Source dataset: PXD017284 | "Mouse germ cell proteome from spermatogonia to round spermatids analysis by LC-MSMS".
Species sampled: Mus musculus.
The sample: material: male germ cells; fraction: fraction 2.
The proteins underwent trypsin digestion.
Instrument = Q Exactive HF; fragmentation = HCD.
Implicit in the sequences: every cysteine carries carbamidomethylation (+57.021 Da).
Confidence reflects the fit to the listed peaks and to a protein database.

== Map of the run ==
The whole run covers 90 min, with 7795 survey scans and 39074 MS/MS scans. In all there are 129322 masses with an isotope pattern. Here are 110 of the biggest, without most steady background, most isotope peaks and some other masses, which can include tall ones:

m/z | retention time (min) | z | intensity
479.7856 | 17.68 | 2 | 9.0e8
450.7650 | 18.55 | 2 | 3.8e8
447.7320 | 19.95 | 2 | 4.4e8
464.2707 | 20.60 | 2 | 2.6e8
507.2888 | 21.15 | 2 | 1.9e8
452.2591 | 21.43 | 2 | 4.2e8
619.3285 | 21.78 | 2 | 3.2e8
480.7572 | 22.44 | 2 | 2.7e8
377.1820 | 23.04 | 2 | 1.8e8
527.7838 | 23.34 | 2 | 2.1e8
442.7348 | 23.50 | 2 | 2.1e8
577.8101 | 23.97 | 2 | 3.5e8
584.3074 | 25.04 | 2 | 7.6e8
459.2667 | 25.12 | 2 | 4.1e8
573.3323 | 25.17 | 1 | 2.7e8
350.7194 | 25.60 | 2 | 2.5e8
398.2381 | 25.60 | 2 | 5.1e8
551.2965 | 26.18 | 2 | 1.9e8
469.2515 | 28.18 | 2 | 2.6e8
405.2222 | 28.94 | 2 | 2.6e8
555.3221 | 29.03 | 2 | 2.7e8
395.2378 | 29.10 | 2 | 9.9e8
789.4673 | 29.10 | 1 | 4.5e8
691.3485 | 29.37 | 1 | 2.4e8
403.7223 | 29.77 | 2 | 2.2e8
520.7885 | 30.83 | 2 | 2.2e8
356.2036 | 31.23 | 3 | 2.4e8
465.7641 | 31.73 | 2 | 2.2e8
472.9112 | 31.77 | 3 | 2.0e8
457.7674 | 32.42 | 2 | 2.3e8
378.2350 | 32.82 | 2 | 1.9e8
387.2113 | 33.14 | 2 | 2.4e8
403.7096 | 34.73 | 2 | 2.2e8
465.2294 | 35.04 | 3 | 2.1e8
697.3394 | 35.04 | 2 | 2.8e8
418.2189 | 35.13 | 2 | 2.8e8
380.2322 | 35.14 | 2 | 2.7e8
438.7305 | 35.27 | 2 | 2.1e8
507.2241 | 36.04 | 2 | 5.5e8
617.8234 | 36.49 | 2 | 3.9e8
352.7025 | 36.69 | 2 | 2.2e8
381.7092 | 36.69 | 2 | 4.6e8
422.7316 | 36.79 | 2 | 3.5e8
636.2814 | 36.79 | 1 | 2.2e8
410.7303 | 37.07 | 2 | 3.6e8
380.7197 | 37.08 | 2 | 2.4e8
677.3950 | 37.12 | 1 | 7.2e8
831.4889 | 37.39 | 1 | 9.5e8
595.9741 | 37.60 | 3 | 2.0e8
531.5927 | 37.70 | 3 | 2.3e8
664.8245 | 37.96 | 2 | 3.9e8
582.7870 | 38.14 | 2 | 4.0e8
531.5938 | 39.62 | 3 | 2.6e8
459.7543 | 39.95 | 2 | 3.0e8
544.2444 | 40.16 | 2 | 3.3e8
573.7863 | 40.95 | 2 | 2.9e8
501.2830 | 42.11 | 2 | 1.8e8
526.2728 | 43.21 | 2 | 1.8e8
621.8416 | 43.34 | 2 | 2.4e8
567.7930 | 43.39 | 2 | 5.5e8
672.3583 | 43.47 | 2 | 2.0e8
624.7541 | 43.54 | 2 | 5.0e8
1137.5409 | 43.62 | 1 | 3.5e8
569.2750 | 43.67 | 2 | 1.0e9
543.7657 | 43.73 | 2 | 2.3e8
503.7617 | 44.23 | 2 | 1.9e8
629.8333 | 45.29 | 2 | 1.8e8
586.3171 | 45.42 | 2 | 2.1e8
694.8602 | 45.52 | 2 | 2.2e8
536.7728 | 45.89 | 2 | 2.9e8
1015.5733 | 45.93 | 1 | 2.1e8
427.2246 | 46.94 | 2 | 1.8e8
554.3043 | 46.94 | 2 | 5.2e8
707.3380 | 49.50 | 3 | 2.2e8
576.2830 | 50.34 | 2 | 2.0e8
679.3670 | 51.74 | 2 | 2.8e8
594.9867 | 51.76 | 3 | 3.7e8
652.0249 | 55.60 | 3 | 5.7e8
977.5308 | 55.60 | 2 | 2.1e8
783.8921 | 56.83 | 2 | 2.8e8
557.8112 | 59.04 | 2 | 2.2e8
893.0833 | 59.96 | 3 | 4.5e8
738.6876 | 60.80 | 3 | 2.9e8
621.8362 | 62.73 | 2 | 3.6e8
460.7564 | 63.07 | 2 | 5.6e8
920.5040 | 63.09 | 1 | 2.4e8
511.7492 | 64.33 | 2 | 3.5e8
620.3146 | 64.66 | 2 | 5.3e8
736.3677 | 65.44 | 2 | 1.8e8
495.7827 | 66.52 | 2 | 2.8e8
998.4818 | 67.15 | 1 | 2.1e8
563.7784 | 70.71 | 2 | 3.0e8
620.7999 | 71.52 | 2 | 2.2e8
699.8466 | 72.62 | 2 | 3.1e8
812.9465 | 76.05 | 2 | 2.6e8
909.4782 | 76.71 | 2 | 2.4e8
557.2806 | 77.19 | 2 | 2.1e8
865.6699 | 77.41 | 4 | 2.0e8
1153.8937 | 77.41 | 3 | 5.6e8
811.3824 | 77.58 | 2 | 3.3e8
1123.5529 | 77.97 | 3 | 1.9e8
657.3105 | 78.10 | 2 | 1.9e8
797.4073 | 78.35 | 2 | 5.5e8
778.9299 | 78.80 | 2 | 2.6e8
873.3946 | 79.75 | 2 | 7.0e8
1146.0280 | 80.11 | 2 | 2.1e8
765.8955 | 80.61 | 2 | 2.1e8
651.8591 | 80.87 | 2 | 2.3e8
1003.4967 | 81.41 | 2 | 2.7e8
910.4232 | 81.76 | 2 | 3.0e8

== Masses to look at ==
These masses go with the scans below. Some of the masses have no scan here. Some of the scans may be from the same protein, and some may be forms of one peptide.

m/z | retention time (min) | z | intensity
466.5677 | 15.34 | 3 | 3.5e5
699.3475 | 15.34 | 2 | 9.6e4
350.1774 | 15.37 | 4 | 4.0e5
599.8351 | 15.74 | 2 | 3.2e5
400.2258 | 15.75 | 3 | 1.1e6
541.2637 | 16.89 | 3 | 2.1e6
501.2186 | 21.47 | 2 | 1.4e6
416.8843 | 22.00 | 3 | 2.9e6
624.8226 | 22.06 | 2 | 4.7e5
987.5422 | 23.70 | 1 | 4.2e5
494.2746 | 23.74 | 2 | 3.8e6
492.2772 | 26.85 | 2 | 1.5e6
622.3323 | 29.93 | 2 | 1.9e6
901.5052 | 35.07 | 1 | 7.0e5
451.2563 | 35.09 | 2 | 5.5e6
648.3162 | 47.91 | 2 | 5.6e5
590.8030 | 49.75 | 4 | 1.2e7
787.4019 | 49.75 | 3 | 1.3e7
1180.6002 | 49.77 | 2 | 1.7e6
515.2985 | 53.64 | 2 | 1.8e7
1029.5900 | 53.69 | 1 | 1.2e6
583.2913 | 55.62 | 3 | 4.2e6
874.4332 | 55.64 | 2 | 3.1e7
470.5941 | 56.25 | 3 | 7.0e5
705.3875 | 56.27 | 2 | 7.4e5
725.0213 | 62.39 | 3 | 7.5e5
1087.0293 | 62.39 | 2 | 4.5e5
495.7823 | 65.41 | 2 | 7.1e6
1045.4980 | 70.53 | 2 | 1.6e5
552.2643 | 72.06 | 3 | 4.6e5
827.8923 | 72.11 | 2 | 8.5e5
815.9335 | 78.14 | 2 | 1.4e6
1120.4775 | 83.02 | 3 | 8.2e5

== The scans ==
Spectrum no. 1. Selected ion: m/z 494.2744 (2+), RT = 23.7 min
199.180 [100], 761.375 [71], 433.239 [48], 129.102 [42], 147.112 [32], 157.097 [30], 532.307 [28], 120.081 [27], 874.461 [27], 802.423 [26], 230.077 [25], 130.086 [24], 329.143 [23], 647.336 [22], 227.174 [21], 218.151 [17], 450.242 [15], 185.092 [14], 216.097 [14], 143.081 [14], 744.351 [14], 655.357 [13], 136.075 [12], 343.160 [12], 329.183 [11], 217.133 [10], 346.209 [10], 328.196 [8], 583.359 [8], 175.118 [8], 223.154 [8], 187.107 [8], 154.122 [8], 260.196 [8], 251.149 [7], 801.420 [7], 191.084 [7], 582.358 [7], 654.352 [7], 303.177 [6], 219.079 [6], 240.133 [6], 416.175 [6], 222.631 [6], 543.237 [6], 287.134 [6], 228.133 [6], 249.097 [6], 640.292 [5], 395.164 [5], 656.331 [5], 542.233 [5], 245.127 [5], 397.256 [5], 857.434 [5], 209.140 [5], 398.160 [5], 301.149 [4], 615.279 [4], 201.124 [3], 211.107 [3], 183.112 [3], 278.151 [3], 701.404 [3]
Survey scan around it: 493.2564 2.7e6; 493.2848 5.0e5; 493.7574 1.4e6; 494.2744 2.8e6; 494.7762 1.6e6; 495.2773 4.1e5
Candidate: ILNDVSQAK (confidence 99%)
Fragment assignments:
199.18: a2
761.38: y7
433.24: y4
129.10: y1-H2O
147.11: y1
532.31: y5
874.46: y8
230.08: int ND
130.09: y1-NH3
329.14: int NDV
647.34: y6
227.17: b2
218.15: y2
216.10: int SQ
744.35: y7-NH3
343.16: int LND
329.18: y3-NH3
346.21: y3
328.20: y3-H2O
187.11: int VS
416.18: int NDVS
287.13: int SQA
228.13: int LN
857.43: y8-NH3
201.12: y2-NH3

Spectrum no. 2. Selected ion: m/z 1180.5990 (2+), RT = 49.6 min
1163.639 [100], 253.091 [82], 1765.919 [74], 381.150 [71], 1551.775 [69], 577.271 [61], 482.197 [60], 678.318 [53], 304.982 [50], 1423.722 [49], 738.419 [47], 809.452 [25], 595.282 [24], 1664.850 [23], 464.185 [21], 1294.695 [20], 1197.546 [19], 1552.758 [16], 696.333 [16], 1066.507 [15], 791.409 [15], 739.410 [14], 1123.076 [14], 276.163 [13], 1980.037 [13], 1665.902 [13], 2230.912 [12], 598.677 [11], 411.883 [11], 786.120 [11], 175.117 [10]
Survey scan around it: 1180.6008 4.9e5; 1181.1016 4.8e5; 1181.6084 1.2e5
Candidate: DHQTITIQEMPEKAPAGQLPR (confidence 99%)
Fragment assignments:
1163.64: y11
253.09: b2
1765.92: y16
381.15: b3
1551.78: b13
577.27: b5-H2O
482.20: b4
678.32: b6-H2O
1423.72: y13
738.42: y7
809.45: y8
595.28: b5
1664.85: y15
464.19: b4-H2O
1294.70: y12
1197.55: b10
696.33: b6
1066.51: b9
791.41: b7-H2O
1123.08: y20(2+)
1980.04: y18
175.12: y1

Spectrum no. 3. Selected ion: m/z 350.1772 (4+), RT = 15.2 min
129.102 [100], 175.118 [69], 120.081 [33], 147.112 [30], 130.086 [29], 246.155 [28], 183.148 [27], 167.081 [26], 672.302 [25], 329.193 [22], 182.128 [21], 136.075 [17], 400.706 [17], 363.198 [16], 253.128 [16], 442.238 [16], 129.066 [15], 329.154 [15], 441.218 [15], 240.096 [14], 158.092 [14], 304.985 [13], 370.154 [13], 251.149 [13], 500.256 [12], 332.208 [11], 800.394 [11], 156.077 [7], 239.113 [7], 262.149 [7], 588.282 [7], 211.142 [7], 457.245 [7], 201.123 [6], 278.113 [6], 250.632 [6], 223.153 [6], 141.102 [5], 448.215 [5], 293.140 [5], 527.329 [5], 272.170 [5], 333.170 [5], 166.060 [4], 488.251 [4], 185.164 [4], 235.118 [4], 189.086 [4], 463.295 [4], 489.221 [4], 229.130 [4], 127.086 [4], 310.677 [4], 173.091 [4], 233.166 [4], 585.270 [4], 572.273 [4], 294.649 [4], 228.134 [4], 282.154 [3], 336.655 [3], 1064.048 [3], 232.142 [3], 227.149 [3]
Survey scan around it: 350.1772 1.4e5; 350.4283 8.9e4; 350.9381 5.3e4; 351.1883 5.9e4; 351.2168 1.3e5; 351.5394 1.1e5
Candidate: QQMPLKGDHTSR (confidence 99%)
Fragment assignments:
175.12: y1
672.30: y6
400.71: y7(2+)
363.20: y3
240.10: b2-NH3
158.09: y1-NH3
370.15: b3-H2O
500.26: y4
800.39: y7
239.11: b2-H2O
262.15: y2
457.25: y8(2+)
250.63: y4(2+)
229.13: a2
336.66: y6(2+)

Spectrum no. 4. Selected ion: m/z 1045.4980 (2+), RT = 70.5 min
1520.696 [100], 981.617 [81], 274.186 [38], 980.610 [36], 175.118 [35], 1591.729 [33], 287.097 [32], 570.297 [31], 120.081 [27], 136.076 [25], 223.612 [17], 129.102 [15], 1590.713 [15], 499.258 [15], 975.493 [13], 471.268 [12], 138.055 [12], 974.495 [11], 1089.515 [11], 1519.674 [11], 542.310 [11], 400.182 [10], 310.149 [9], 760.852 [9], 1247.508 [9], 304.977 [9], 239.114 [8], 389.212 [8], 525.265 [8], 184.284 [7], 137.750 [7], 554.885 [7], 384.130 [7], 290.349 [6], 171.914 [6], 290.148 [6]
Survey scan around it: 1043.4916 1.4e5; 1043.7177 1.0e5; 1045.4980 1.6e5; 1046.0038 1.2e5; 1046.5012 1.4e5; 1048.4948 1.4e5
Candidate: DGNLVAAACQN[Deamidated]GSIQIWDR via the M+1 peak (confidence 50%) / DGNLVAAACQNGSIQIWDR via the M+2 peak (confidence 20%) / DGNLVAAACQNGSIQ[Deamidated]IWDR via the M+1 peak (confidence 15%)
Fragment assignments for the leading candidate:
175.12: y1
1591.73: y14 M+1
287.10: b3
570.30: b6
1590.71: y14
499.26: b5
975.49: y8 M+1
974.50: y8
1089.52: y9
1519.67: y13
400.18: b4
290.15: y2

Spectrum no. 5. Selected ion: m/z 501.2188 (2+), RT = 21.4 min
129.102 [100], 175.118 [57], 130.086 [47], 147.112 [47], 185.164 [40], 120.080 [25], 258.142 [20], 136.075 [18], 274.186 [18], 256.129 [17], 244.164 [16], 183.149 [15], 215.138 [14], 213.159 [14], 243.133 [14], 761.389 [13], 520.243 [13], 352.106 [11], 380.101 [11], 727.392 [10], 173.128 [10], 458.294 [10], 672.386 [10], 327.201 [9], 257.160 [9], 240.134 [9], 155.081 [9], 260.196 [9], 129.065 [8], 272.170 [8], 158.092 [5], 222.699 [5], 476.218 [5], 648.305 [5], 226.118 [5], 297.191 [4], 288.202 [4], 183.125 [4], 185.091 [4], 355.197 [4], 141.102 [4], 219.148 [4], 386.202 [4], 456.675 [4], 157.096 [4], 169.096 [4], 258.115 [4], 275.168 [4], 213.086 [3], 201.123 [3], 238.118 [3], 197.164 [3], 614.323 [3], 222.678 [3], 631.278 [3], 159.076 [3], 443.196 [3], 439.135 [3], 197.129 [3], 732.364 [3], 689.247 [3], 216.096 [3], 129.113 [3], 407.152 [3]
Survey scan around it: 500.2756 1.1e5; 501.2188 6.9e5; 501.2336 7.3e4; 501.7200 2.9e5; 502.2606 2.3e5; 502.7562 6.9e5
Candidate: unassigned

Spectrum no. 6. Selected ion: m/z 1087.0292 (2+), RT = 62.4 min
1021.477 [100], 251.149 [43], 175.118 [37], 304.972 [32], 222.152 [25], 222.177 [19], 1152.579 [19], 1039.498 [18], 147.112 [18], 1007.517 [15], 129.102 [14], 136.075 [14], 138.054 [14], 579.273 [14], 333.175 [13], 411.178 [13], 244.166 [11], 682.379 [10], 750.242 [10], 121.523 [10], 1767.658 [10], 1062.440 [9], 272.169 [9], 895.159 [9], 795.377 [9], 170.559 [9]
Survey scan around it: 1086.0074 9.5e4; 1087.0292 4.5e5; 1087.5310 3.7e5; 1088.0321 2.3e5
Candidate: IHCSVQNTVIPEDFSIADK (confidence 90%)
Fragment assignments:
1021.48: y9
251.15: b2
1152.58: b10
1039.50: b9
147.11: y1
129.10: y1-H2O
579.27: b5-H2O
333.18: y3
411.18: b3
795.38: y7

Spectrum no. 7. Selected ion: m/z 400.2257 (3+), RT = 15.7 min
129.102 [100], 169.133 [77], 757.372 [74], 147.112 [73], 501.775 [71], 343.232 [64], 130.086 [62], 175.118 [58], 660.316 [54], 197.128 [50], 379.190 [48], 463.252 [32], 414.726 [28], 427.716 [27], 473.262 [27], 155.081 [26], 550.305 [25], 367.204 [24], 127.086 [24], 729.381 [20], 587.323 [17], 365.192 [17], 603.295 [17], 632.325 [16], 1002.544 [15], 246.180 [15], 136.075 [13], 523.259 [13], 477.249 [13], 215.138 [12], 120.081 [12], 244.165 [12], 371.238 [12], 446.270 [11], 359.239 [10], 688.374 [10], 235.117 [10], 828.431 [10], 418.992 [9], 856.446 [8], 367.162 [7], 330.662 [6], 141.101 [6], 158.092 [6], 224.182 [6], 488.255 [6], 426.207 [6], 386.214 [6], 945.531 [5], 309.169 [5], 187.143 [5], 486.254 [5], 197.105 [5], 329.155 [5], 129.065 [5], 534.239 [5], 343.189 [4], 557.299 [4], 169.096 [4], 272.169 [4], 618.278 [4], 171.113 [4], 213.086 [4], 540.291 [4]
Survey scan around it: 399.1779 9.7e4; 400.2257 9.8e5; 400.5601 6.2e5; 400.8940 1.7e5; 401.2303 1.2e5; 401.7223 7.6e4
Candidate: VPGPDRPHPVK (confidence 99%)
Fragment assignments:
129.10: y1-H2O
169.13: a2
147.11: y1
501.78: y9(2+)
343.23: y3
130.09: y1-NH3
197.13: b2
473.26: y8(2+)
550.31: y10(2+)
367.20: y10(3+)
603.30: int PDRPH
1002.54: y9
246.18: y2
523.26: int PGPDR
477.25: b9(2+)
856.45: b8
367.16: int PGPD
426.21: int GPDR
945.53: y8

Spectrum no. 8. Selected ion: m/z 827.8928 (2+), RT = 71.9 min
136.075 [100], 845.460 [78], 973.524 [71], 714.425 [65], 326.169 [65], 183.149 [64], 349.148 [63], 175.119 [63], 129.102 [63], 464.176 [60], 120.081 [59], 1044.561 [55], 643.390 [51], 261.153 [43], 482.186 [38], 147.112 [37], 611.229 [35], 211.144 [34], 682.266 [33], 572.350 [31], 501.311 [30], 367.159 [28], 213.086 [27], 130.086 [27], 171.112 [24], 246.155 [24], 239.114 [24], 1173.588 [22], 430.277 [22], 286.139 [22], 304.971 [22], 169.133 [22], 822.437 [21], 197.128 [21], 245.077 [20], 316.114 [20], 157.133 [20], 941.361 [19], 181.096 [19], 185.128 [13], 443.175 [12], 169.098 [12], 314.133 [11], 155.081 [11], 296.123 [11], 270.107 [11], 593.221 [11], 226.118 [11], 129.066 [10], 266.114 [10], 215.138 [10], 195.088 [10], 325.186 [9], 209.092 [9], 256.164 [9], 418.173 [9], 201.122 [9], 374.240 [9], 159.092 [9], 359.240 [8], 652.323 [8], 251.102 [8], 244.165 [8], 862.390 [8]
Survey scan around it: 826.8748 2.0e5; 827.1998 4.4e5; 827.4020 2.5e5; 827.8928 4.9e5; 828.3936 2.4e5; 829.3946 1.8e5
Candidate: [Gln->pyro-Glu]-QGPTDEAQMAAAAALAR (confidence 99%)
Fragment assignments:
845.46: y9
973.52: y10
714.43: y8
349.15: b4-H2O
175.12: y1
464.18: b5-H2O
1044.56: y11
643.39: y7
482.19: b5
611.23: b6
682.27: b7
572.35: y6
501.31: y5
367.16: b4
246.16: y2
430.28: y4
245.08: int DE
316.11: int DEA
157.13: int AL-CO
941.36: b9
185.13: int AL
443.18: int PTDE
314.13: int PTD
155.08: int GP
296.12: int PTD-H2O
593.22: b6-H2O
266.11: b3
256.16: int AAL
359.24: y3

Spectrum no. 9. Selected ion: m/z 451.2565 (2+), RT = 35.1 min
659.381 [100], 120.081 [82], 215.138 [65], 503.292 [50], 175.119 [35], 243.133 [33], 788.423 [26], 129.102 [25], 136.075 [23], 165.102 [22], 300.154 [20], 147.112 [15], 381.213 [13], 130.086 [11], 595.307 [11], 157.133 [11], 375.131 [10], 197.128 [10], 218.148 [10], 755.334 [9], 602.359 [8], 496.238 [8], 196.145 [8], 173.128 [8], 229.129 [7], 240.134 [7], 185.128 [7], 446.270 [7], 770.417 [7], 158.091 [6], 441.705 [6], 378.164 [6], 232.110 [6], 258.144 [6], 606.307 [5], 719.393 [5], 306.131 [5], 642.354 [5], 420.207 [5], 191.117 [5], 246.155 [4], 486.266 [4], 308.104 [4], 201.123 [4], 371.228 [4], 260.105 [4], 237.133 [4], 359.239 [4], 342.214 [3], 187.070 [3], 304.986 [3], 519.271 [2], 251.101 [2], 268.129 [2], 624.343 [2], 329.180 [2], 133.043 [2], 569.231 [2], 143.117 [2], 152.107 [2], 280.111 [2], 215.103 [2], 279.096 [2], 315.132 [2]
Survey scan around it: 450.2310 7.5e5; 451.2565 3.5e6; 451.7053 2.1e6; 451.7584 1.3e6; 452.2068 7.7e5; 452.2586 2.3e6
Candidate: LEGVGSLAR (confidence 99%)
Fragment assignments:
659.38: y7
215.14: a2
503.29: y5
175.12: y1
243.13: b2
788.42: y8
300.15: b3
381.21: b4-H2O
157.13: int LA-CO
602.36: y6
173.13: int SL-CO
229.13: y2-NH3
240.13: int GSL-H2O
185.13: int LA
446.27: y4
770.42: y8-H2O
158.09: y1-NH3
258.14: int GSL
642.35: y7-NH3
246.16: y2
486.27: y5-NH3
201.12: int SL
359.24: y3
342.21: y3-NH3
187.07: int EG
329.18: int GSLA

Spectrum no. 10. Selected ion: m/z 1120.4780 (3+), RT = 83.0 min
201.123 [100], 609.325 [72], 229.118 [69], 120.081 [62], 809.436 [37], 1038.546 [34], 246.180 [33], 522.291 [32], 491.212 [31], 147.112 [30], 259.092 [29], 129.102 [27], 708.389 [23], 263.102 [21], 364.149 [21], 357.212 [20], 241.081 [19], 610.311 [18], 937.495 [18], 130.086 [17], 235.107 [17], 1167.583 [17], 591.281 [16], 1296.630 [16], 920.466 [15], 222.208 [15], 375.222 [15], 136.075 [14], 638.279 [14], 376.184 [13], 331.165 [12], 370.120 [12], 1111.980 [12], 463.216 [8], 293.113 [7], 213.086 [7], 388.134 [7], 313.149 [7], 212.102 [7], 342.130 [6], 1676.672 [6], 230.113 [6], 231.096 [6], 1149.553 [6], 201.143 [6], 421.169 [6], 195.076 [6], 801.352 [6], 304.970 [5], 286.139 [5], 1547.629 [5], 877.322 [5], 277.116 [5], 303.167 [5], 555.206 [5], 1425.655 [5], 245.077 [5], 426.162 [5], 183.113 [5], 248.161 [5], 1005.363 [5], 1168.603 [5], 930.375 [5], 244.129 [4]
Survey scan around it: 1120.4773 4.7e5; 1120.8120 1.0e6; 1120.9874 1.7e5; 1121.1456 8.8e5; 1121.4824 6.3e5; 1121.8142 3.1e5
Candidate: DLFDFYEQMDKDEEEEEETQTVSFEVK (confidence 99%)
Fragment assignments:
201.12: a2
609.33: y5
229.12: b2
120.08: Imm-F
809.44: y7
1038.55: y9
246.18: y2
522.29: y4
491.21: b4
147.11: y1
259.09: int EE
129.10: y1-H2O
708.39: y6
263.10: int FD
364.15: int SFE
357.21: y3-H2O
241.08: int EE-H2O
937.50: y8
130.09: y1-NH3
235.11: int SF
1167.58: y10
1296.63: y11
920.47: y8-NH3
375.22: y3
136.08: Imm-Y
638.28: b5
376.18: b3
370.12: int EEE-H2O
463.22: a4
293.11: int YE
213.09: int ET-H2O
388.13: int EEE
212.10: int TQ-H2O
1676.67: b13
230.11: int TQ
231.10: int ET
421.17: int YEQ
1547.63: b12
277.12: int FE
555.21: int DFYE
1425.66: y12
245.08: int DE
426.16: int DFY
930.38: b7
244.13: int DK

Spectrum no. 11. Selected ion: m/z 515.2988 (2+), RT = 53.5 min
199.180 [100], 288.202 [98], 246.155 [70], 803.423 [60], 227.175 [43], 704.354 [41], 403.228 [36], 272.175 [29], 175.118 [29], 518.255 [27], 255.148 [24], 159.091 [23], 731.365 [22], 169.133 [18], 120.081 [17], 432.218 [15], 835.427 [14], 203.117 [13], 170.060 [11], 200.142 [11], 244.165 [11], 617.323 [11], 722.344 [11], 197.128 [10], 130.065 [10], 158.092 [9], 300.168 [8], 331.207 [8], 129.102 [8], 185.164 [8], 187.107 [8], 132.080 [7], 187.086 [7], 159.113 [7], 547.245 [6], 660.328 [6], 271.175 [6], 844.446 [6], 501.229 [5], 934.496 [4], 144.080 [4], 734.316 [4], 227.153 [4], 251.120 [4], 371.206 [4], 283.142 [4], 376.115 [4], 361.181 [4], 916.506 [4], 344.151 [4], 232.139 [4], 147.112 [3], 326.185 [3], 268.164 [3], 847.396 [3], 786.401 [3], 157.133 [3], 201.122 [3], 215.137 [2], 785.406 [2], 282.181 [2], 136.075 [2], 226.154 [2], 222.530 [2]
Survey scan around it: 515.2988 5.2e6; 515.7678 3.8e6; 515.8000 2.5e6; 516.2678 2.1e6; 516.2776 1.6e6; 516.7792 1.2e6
Candidate: LIVSVN[Deamidated]DLR (confidence 99%)
Fragment assignments:
199.18: a2
288.20: y2
803.42: y7
227.18: b2
704.35: y6
403.23: y3
175.12: y1
518.26: y4
617.32: y5
158.09: y1-NH3
187.11: int VS
159.11: int VS-CO
271.18: y2-NH3
501.23: y4-NH3
251.12: y4-NH3(2+)
916.51: y8
786.40: y7-NH3
785.41: y7-H2O

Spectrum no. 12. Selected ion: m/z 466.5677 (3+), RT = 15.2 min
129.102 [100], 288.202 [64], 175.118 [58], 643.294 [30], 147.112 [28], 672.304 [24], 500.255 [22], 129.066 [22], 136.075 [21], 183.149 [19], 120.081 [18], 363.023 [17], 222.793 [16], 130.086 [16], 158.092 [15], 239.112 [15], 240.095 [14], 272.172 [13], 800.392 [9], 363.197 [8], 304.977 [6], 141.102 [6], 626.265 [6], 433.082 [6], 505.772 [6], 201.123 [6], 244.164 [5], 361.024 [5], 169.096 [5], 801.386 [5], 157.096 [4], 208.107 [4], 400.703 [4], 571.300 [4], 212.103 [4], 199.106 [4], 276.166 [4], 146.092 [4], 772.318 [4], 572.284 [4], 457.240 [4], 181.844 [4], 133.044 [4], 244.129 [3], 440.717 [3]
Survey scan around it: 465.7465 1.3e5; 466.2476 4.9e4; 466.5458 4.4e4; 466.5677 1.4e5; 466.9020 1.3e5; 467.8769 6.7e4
Same neutral mass as scan 3, in a different charge state and at about the same time. Recurring here: that scan's y1, y3, y4, y6, y7, y7(2+) and y8(2+).
Candidate: QQMPLKGDHTSR (confidence 99%)
Fragment assignments:
175.12: y1
672.30: y6
500.26: y4
158.09: y1-NH3
239.11: b2-H2O
240.10: b2-NH3
800.39: y7
363.20: y3
505.77: y9(2+)
400.70: y7(2+)
571.30: y10(2+)
457.24: y8(2+)
440.72: b8-H2O(2+)

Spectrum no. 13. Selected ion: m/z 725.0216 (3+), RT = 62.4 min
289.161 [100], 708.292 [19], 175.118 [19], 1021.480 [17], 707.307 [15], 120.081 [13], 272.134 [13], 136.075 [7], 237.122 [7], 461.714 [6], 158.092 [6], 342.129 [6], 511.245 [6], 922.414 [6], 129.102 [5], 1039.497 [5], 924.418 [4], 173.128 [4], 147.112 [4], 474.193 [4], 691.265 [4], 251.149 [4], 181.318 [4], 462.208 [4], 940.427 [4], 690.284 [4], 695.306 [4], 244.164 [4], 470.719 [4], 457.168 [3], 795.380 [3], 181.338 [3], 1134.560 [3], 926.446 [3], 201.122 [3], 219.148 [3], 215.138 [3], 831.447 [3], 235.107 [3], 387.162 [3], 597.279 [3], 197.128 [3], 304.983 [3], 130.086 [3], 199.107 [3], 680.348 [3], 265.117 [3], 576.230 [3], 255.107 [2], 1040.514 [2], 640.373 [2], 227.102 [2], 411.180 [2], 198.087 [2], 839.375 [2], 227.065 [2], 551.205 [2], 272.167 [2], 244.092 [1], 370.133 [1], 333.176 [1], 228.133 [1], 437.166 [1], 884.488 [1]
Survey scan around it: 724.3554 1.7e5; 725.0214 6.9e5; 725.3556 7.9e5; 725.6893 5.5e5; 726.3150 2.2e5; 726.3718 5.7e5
Same neutral mass as scan 6, at another charge and at about the same time. Recurring here: scan 6's b2, b3, b9, y1, y3, y7 and y9.
Candidate: IHCSVQNTVIPEDFSIADK (confidence 99%)
Fragment assignments:
1021.48: y9
120.08: Imm-F
461.71: b8-H2O(2+)
342.13: int PED
511.25: y9(2+)
922.41: b8-H2O
129.10: y1-H2O
1039.50: b9
924.42: y8
147.11: y1
251.15: b2
462.21: b8-NH3(2+)
940.43: b8
470.72: b8(2+)
795.38: y7
1134.56: y10
597.28: b5
130.09: y1-NH3
576.23: int PEDFS
411.18: b3
839.38: b7
333.18: y3

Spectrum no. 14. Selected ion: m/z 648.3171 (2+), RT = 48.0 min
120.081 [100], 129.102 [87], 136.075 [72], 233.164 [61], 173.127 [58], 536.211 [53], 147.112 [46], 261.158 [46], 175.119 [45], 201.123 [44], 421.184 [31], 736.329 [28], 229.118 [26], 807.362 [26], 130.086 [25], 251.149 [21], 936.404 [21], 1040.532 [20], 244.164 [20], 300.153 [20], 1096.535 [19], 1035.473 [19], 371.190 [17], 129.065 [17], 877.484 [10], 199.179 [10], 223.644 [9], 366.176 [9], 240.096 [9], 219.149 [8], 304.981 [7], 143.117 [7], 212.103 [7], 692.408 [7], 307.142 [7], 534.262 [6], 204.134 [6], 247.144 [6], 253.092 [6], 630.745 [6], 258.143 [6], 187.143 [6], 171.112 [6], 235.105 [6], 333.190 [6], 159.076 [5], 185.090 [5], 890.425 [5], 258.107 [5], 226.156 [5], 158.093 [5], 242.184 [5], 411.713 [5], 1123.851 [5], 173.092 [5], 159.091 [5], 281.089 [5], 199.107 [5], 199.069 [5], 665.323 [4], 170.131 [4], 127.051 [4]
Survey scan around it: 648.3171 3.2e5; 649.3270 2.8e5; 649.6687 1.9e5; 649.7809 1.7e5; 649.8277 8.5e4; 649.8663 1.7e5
Candidate: IFVEASLN[Deamidated]GGCK (confidence 99%)
Fragment assignments:
120.08: Imm-F
129.10: y1-H2O
233.16: a2
173.13: int SL-CO
536.21: y5
147.11: y1
261.16: b2
201.12: int SL
421.18: y4
736.33: y7
229.12: int VE
807.36: y8
130.09: y1-NH3
936.40: y9
300.15: int VEA
1035.47: y10
219.15: int FV-CO
307.14: y2
247.14: int FV
159.08: int AS

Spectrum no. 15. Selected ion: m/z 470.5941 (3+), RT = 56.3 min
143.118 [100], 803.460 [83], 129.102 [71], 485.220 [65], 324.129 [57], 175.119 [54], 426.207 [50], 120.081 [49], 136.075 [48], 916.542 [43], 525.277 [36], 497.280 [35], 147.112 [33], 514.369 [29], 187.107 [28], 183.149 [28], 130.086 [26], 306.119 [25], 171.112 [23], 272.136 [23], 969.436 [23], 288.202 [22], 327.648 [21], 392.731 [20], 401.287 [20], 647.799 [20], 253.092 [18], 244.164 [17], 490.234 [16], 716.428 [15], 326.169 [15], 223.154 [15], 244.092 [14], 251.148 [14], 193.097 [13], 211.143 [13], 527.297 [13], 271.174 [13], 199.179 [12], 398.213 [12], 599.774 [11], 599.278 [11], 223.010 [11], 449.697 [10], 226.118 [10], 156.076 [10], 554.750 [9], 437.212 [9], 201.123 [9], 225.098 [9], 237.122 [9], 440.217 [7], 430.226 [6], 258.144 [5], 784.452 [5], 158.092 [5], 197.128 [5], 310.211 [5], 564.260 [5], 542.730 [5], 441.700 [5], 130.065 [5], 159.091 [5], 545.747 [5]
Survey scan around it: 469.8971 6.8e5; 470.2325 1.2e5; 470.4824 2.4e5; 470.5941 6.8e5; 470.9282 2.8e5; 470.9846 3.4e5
Candidate: AVADHLSSDLILR (confidence 99%)
Fragment assignments:
143.12: a2
803.46: y7
324.13: int ADH
175.12: y1
916.54: y8
514.37: y4
171.11: b2
288.20: y2
401.29: y3
716.43: y6
271.17: y2-NH3
437.21: int ADHL
158.09: y1-NH3

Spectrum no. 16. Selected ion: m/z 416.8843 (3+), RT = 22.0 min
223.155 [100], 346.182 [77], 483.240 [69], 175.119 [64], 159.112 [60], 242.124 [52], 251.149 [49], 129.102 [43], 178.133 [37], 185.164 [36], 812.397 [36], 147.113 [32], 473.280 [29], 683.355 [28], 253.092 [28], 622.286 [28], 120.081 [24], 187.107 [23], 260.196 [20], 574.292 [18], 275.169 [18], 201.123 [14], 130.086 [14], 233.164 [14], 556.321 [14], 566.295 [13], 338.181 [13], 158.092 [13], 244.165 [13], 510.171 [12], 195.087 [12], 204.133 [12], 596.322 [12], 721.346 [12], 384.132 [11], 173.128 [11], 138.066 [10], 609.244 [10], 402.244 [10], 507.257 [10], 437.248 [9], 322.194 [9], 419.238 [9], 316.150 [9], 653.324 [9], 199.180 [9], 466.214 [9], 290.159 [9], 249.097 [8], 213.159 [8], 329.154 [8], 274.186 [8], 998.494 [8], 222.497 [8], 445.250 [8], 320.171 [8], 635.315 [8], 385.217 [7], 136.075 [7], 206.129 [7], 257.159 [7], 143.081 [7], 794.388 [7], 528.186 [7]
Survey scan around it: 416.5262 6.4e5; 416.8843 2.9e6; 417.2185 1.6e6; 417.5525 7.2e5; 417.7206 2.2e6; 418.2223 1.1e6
Candidate: HISVESLHGNR (confidence 99%)
Fragment assignments:
223.16: a2
346.18: y3
483.24: y4
175.12: y1
159.11: int SV-CO
242.12: y4(2+)
251.15: b2
812.40: y7
683.36: y6
187.11: int SV
201.12: int IS
566.30: b5
338.18: b3
158.09: y1-NH3
195.09: int HG
596.32: y5
173.13: int IS-CO
437.25: b4
419.24: b4-H2O
316.15: int SVE
653.32: b6
466.21: y4-NH3
329.15: y3-NH3
998.49: y9
320.17: b3-H2O
635.32: b6-H2O
794.39: y7-H2O

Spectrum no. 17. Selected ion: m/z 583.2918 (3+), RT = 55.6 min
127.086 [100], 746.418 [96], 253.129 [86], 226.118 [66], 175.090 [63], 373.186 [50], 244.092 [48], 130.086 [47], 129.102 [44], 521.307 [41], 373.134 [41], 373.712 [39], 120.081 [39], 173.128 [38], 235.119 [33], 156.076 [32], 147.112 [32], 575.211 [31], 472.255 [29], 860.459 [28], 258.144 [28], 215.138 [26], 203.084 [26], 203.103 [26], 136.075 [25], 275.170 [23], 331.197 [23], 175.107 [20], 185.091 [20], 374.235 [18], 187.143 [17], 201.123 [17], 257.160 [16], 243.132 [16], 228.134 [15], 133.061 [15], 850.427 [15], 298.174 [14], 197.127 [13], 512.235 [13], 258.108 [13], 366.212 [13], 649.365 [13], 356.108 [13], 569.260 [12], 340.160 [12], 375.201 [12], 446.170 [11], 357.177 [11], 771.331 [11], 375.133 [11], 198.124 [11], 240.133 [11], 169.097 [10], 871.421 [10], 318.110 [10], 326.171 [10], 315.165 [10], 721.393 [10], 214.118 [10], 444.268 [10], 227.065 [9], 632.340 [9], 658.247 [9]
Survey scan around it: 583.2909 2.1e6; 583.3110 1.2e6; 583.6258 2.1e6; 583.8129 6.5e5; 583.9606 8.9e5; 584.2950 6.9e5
Candidate: AMDQEITVNPQFVQK (confidence 99%)
Fragment assignments:
746.42: y6
175.09: a2
373.19: int PQF
130.09: y1-NH3
129.10: y1-H2O
521.31: y4
373.13: int DQE
373.71: y6(2+)
120.08: Imm-F
147.11: y1
575.21: b5
472.26: int PQFV
860.46: y7
258.14: y2-NH3
203.08: b2
275.17: y2
374.24: y3
257.16: y2-H2O
649.37: y5
340.16: int NPQ
375.20: int QFV
446.17: b4
771.33: b7-H2O
375.13: int MDQ
318.11: b3
315.17: int TVN
632.34: y5-NH3

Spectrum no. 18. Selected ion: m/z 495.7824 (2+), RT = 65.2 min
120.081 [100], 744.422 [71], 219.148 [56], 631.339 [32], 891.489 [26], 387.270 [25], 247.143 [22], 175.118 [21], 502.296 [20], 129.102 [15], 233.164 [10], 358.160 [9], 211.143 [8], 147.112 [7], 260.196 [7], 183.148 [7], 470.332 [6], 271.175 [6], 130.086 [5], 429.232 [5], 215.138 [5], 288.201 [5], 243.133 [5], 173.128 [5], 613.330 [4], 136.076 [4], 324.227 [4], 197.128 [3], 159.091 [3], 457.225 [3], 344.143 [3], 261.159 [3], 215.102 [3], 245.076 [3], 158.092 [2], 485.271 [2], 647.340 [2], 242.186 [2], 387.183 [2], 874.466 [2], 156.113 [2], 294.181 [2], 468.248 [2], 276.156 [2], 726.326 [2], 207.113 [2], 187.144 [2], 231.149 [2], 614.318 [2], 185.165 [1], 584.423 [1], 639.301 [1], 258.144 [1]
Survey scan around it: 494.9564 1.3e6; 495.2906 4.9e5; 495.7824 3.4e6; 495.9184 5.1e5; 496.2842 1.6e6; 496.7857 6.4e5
Candidate: unidentified

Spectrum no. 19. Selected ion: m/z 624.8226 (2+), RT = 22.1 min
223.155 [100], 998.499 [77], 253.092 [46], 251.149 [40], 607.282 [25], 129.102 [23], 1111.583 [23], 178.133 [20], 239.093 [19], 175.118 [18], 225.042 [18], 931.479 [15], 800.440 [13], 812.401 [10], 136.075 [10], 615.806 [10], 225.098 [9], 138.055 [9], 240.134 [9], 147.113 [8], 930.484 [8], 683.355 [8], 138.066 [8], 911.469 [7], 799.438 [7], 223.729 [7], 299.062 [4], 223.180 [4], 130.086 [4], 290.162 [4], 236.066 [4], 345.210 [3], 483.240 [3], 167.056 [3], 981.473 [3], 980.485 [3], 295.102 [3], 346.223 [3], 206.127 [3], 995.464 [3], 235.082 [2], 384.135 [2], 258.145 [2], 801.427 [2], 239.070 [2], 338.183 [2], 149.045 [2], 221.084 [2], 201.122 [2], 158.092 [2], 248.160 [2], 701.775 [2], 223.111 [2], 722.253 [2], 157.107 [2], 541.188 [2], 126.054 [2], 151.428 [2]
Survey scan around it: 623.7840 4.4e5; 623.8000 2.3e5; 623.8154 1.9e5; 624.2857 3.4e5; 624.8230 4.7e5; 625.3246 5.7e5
Same neutral mass as scan 16, at another charge and at about the same time. The peaks in common include scan 16's b2, b3, y1, y4, y6, y7 and y9.
Candidate: HISVESLHGNR (confidence 99%)
Fragment assignments:
223.16: a2
998.50: y9
251.15: b2
1111.58: y10
175.12: y1
812.40: y7
683.36: y6
911.47: y8
483.24: y4
981.47: y9-NH3
980.49: y9-H2O
338.18: b3
201.12: int IS
158.09: y1-NH3
157.11: y1-H2O

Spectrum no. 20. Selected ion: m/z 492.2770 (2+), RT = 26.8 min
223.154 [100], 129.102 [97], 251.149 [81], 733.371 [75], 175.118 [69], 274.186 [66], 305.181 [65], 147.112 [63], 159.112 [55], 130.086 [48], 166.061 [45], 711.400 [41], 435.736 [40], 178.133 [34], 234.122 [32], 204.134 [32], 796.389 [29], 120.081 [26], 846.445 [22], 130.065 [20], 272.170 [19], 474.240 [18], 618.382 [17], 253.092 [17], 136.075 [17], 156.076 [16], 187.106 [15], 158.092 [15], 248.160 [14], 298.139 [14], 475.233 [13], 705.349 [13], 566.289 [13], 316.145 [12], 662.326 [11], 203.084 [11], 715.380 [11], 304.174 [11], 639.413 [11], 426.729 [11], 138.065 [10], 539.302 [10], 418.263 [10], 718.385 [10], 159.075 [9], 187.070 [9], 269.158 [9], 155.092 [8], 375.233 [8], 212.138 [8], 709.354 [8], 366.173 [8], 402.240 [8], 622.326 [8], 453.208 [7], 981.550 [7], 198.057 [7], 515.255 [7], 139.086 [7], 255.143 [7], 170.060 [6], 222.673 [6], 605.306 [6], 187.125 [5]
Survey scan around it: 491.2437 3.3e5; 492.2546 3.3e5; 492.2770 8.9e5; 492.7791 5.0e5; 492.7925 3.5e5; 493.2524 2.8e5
Candidate: LHN[Deamidated]SLIGTK (confidence 99%)
Fragment assignments:
223.15: a2
129.10: y1-H2O
251.15: b2
305.18: y3
147.11: y1
130.09: y1-NH3
435.74: y8(2+)
618.38: y6
248.16: y2
566.29: b5
426.73: y8-H2O(2+)
418.26: y4
718.39: b7-H2O
366.17: b3
453.21: b4

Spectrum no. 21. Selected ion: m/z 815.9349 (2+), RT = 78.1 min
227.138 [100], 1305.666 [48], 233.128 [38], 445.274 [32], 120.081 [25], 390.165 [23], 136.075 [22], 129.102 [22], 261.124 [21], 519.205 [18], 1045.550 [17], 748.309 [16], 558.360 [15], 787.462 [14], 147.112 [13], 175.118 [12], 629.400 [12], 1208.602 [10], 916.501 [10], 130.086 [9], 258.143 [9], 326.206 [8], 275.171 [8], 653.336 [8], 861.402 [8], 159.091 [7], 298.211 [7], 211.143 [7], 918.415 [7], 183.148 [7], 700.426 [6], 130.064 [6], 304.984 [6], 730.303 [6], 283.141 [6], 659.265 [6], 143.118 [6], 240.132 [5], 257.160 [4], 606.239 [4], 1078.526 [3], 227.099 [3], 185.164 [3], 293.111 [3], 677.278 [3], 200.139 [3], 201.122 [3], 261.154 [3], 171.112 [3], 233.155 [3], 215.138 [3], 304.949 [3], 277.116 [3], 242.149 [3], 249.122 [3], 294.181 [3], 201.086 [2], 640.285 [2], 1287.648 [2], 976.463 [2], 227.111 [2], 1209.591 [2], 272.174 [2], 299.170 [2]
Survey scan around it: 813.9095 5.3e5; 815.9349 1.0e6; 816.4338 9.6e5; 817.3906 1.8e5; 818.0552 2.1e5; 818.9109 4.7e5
Candidate: [Acetyl]-ALVPYEESAAIGLQK (confidence 99%)
Fragment assignments:
227.14: b2
1305.67: y12
233.13: int PY-CO
445.27: y4
390.17: int PYE
136.08: Imm-Y
129.10: y1-H2O
261.12: int PY
519.21: int PYEE
1045.55: y10
558.36: y5
787.46: y8
147.11: y1
629.40: y6
1208.60: y11
916.50: y9
130.09: y1-NH3
258.14: y2-NH3
326.21: b3
275.17: y2
653.34: y12(2+)
298.21: a3
700.43: y7
143.12: int IG-CO
257.16: y2-H2O
606.24: int PYEES
293.11: int YE
677.28: int PYEESA
171.11: int IG
242.15: int LQ
1287.65: y12-H2O
299.17: int GLQ

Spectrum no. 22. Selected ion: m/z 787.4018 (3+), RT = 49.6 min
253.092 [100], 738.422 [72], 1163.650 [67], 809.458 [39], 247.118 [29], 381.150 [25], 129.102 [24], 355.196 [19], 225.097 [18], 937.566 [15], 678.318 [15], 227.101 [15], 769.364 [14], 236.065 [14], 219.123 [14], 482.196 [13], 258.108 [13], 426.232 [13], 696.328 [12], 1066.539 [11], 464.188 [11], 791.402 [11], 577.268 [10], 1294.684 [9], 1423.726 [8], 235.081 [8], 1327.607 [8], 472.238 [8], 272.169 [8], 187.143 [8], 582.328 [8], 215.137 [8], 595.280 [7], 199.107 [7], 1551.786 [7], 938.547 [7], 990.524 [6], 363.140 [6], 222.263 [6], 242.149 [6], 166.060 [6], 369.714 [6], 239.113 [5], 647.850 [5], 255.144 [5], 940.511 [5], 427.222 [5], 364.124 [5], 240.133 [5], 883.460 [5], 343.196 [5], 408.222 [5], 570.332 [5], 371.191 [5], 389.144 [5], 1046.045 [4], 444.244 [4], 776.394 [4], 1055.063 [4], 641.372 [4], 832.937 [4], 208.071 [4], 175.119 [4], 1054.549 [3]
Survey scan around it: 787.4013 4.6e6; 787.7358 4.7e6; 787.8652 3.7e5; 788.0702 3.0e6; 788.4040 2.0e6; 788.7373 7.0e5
The same neutral mass as scan 2, at another charge and at about the same time. The peaks in common include scan 2's b5, b6, y1, y7, y8, y11, y12 and y13.
Candidate: DHQTITIQEMPEKAPAGQLPR (confidence 99%)
Fragment assignments:
253.09: b2
738.42: y7
1163.65: y11
809.46: y8
381.15: b3
355.20: int PEK
225.10: a2
678.32: b6-H2O
227.10: int PE
482.20: b4
258.11: int QE
426.23: int PEKA
696.33: b6
464.19: b4-H2O
791.40: b7-H2O
577.27: b5-H2O
1294.68: y12
1423.73: y13
235.08: b2-H2O
472.24: int TIQE
272.17: y2
187.14: int TI-CO
582.33: y11(2+)
215.14: int TI
595.28: b5
199.11: int PE-CO
1551.79: y14
990.52: y18(2+)
363.14: b3-H2O
242.15: int IQ
369.71: y7(2+)
647.85: y12(2+)
255.14: y2-NH3
364.12: b3-NH3
240.13: int APA
883.46: y16(2+)
343.20: int QTI
570.33: y5
371.19: int IQE
389.14: int QEM
1046.05: y19-NH3(2+)
444.24: int QTIT
776.39: y14(2+)
641.37: y6
832.94: y15(2+)
175.12: y1
1054.55: y19(2+)

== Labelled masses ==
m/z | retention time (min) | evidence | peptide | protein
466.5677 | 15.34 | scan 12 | QQMPLKGDHTSR | Ercc3
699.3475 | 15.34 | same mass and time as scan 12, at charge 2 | QQMPLKGDHTSR | Ercc3
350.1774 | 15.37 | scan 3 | QQMPLKGDHTSR | Ercc3
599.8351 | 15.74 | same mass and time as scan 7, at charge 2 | VPGPDRPHPVK | Safb2
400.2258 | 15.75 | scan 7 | VPGPDRPHPVK | Safb2
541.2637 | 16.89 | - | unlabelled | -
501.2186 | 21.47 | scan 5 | unlabelled | -
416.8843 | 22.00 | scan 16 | HISVESLHGNR | Ddx43
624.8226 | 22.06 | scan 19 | HISVESLHGNR | Ddx43
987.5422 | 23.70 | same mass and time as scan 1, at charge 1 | ILNDVSQAK | Crot
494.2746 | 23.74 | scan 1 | ILNDVSQAK | Crot
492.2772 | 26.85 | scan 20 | LHN[Deamidated]SLIGTK | Hdlbp
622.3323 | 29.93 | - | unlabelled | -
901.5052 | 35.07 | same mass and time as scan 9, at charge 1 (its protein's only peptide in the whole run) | LEGVGSLAR | Zfp217 (rests on one peptide)
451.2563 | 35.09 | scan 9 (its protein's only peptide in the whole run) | LEGVGSLAR | Zfp217 (rests on one peptide)
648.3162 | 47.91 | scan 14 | IFVEASLN[Deamidated]GGCK | Gbf1
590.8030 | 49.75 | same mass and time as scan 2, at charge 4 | DHQTITIQEMPEKAPAGQLPR | Mcm3
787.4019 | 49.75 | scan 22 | DHQTITIQEMPEKAPAGQLPR | Mcm3
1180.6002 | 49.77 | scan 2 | DHQTITIQEMPEKAPAGQLPR | Mcm3
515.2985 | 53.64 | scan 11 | LIVSVN[Deamidated]DLR | Mcm3
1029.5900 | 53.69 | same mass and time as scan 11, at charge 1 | LIVSVN[Deamidated]DLR | Mcm3
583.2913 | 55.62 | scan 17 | AMDQEITVNPQFVQK | Cops3
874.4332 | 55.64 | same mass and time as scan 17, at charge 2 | AMDQEITVNPQFVQK | Cops3
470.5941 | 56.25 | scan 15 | AVADHLSSDLILR | Ddx43
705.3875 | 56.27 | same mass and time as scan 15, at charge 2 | AVADHLSSDLILR | Ddx43
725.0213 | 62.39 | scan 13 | IHCSVQNTVIPEDFSIADK | Dimt1
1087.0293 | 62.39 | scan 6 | IHCSVQNTVIPEDFSIADK | Dimt1
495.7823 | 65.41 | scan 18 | unlabelled | -
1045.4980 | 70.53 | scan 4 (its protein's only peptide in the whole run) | DGNLVAAACQN[Deamidated]GSIQIWDR via the M+1 peak (uncertain) | Wdr70 (rests on one peptide)
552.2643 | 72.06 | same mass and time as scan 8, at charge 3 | [Gln->pyro-Glu]-QGPTDEAQMAAAAALAR | Ubxn6
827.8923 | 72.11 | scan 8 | [Gln->pyro-Glu]-QGPTDEAQMAAAAALAR | Ubxn6
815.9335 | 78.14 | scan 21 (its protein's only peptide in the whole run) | [Acetyl]-ALVPYEESAAIGLQK | Mettl21A (rests on one peptide)
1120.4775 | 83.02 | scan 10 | DLFDFYEQMDKDEEEEEETQTVSFEVK | Ercc3

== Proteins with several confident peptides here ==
- Scans 2, 11 and 22: 2 peptides of DNA replication licensing factor MCM3 (Mcm3, P25206). These scans cover residues 47-55 and 195-215 of its 812 residues.
- Scans 3, 10 and 12: 2 peptides of General transcription and DNA repair factor IIH helicase/translocase subunit XPB (Ercc3, P49135). These scans cover residues 63-74 and 248-274 of its 783 residues.
- Scans 15, 16 and 19: 2 peptides of RNA helicase (Ddx43, D3Z6P9). These scans cover residues 496-519 of its 646 residues.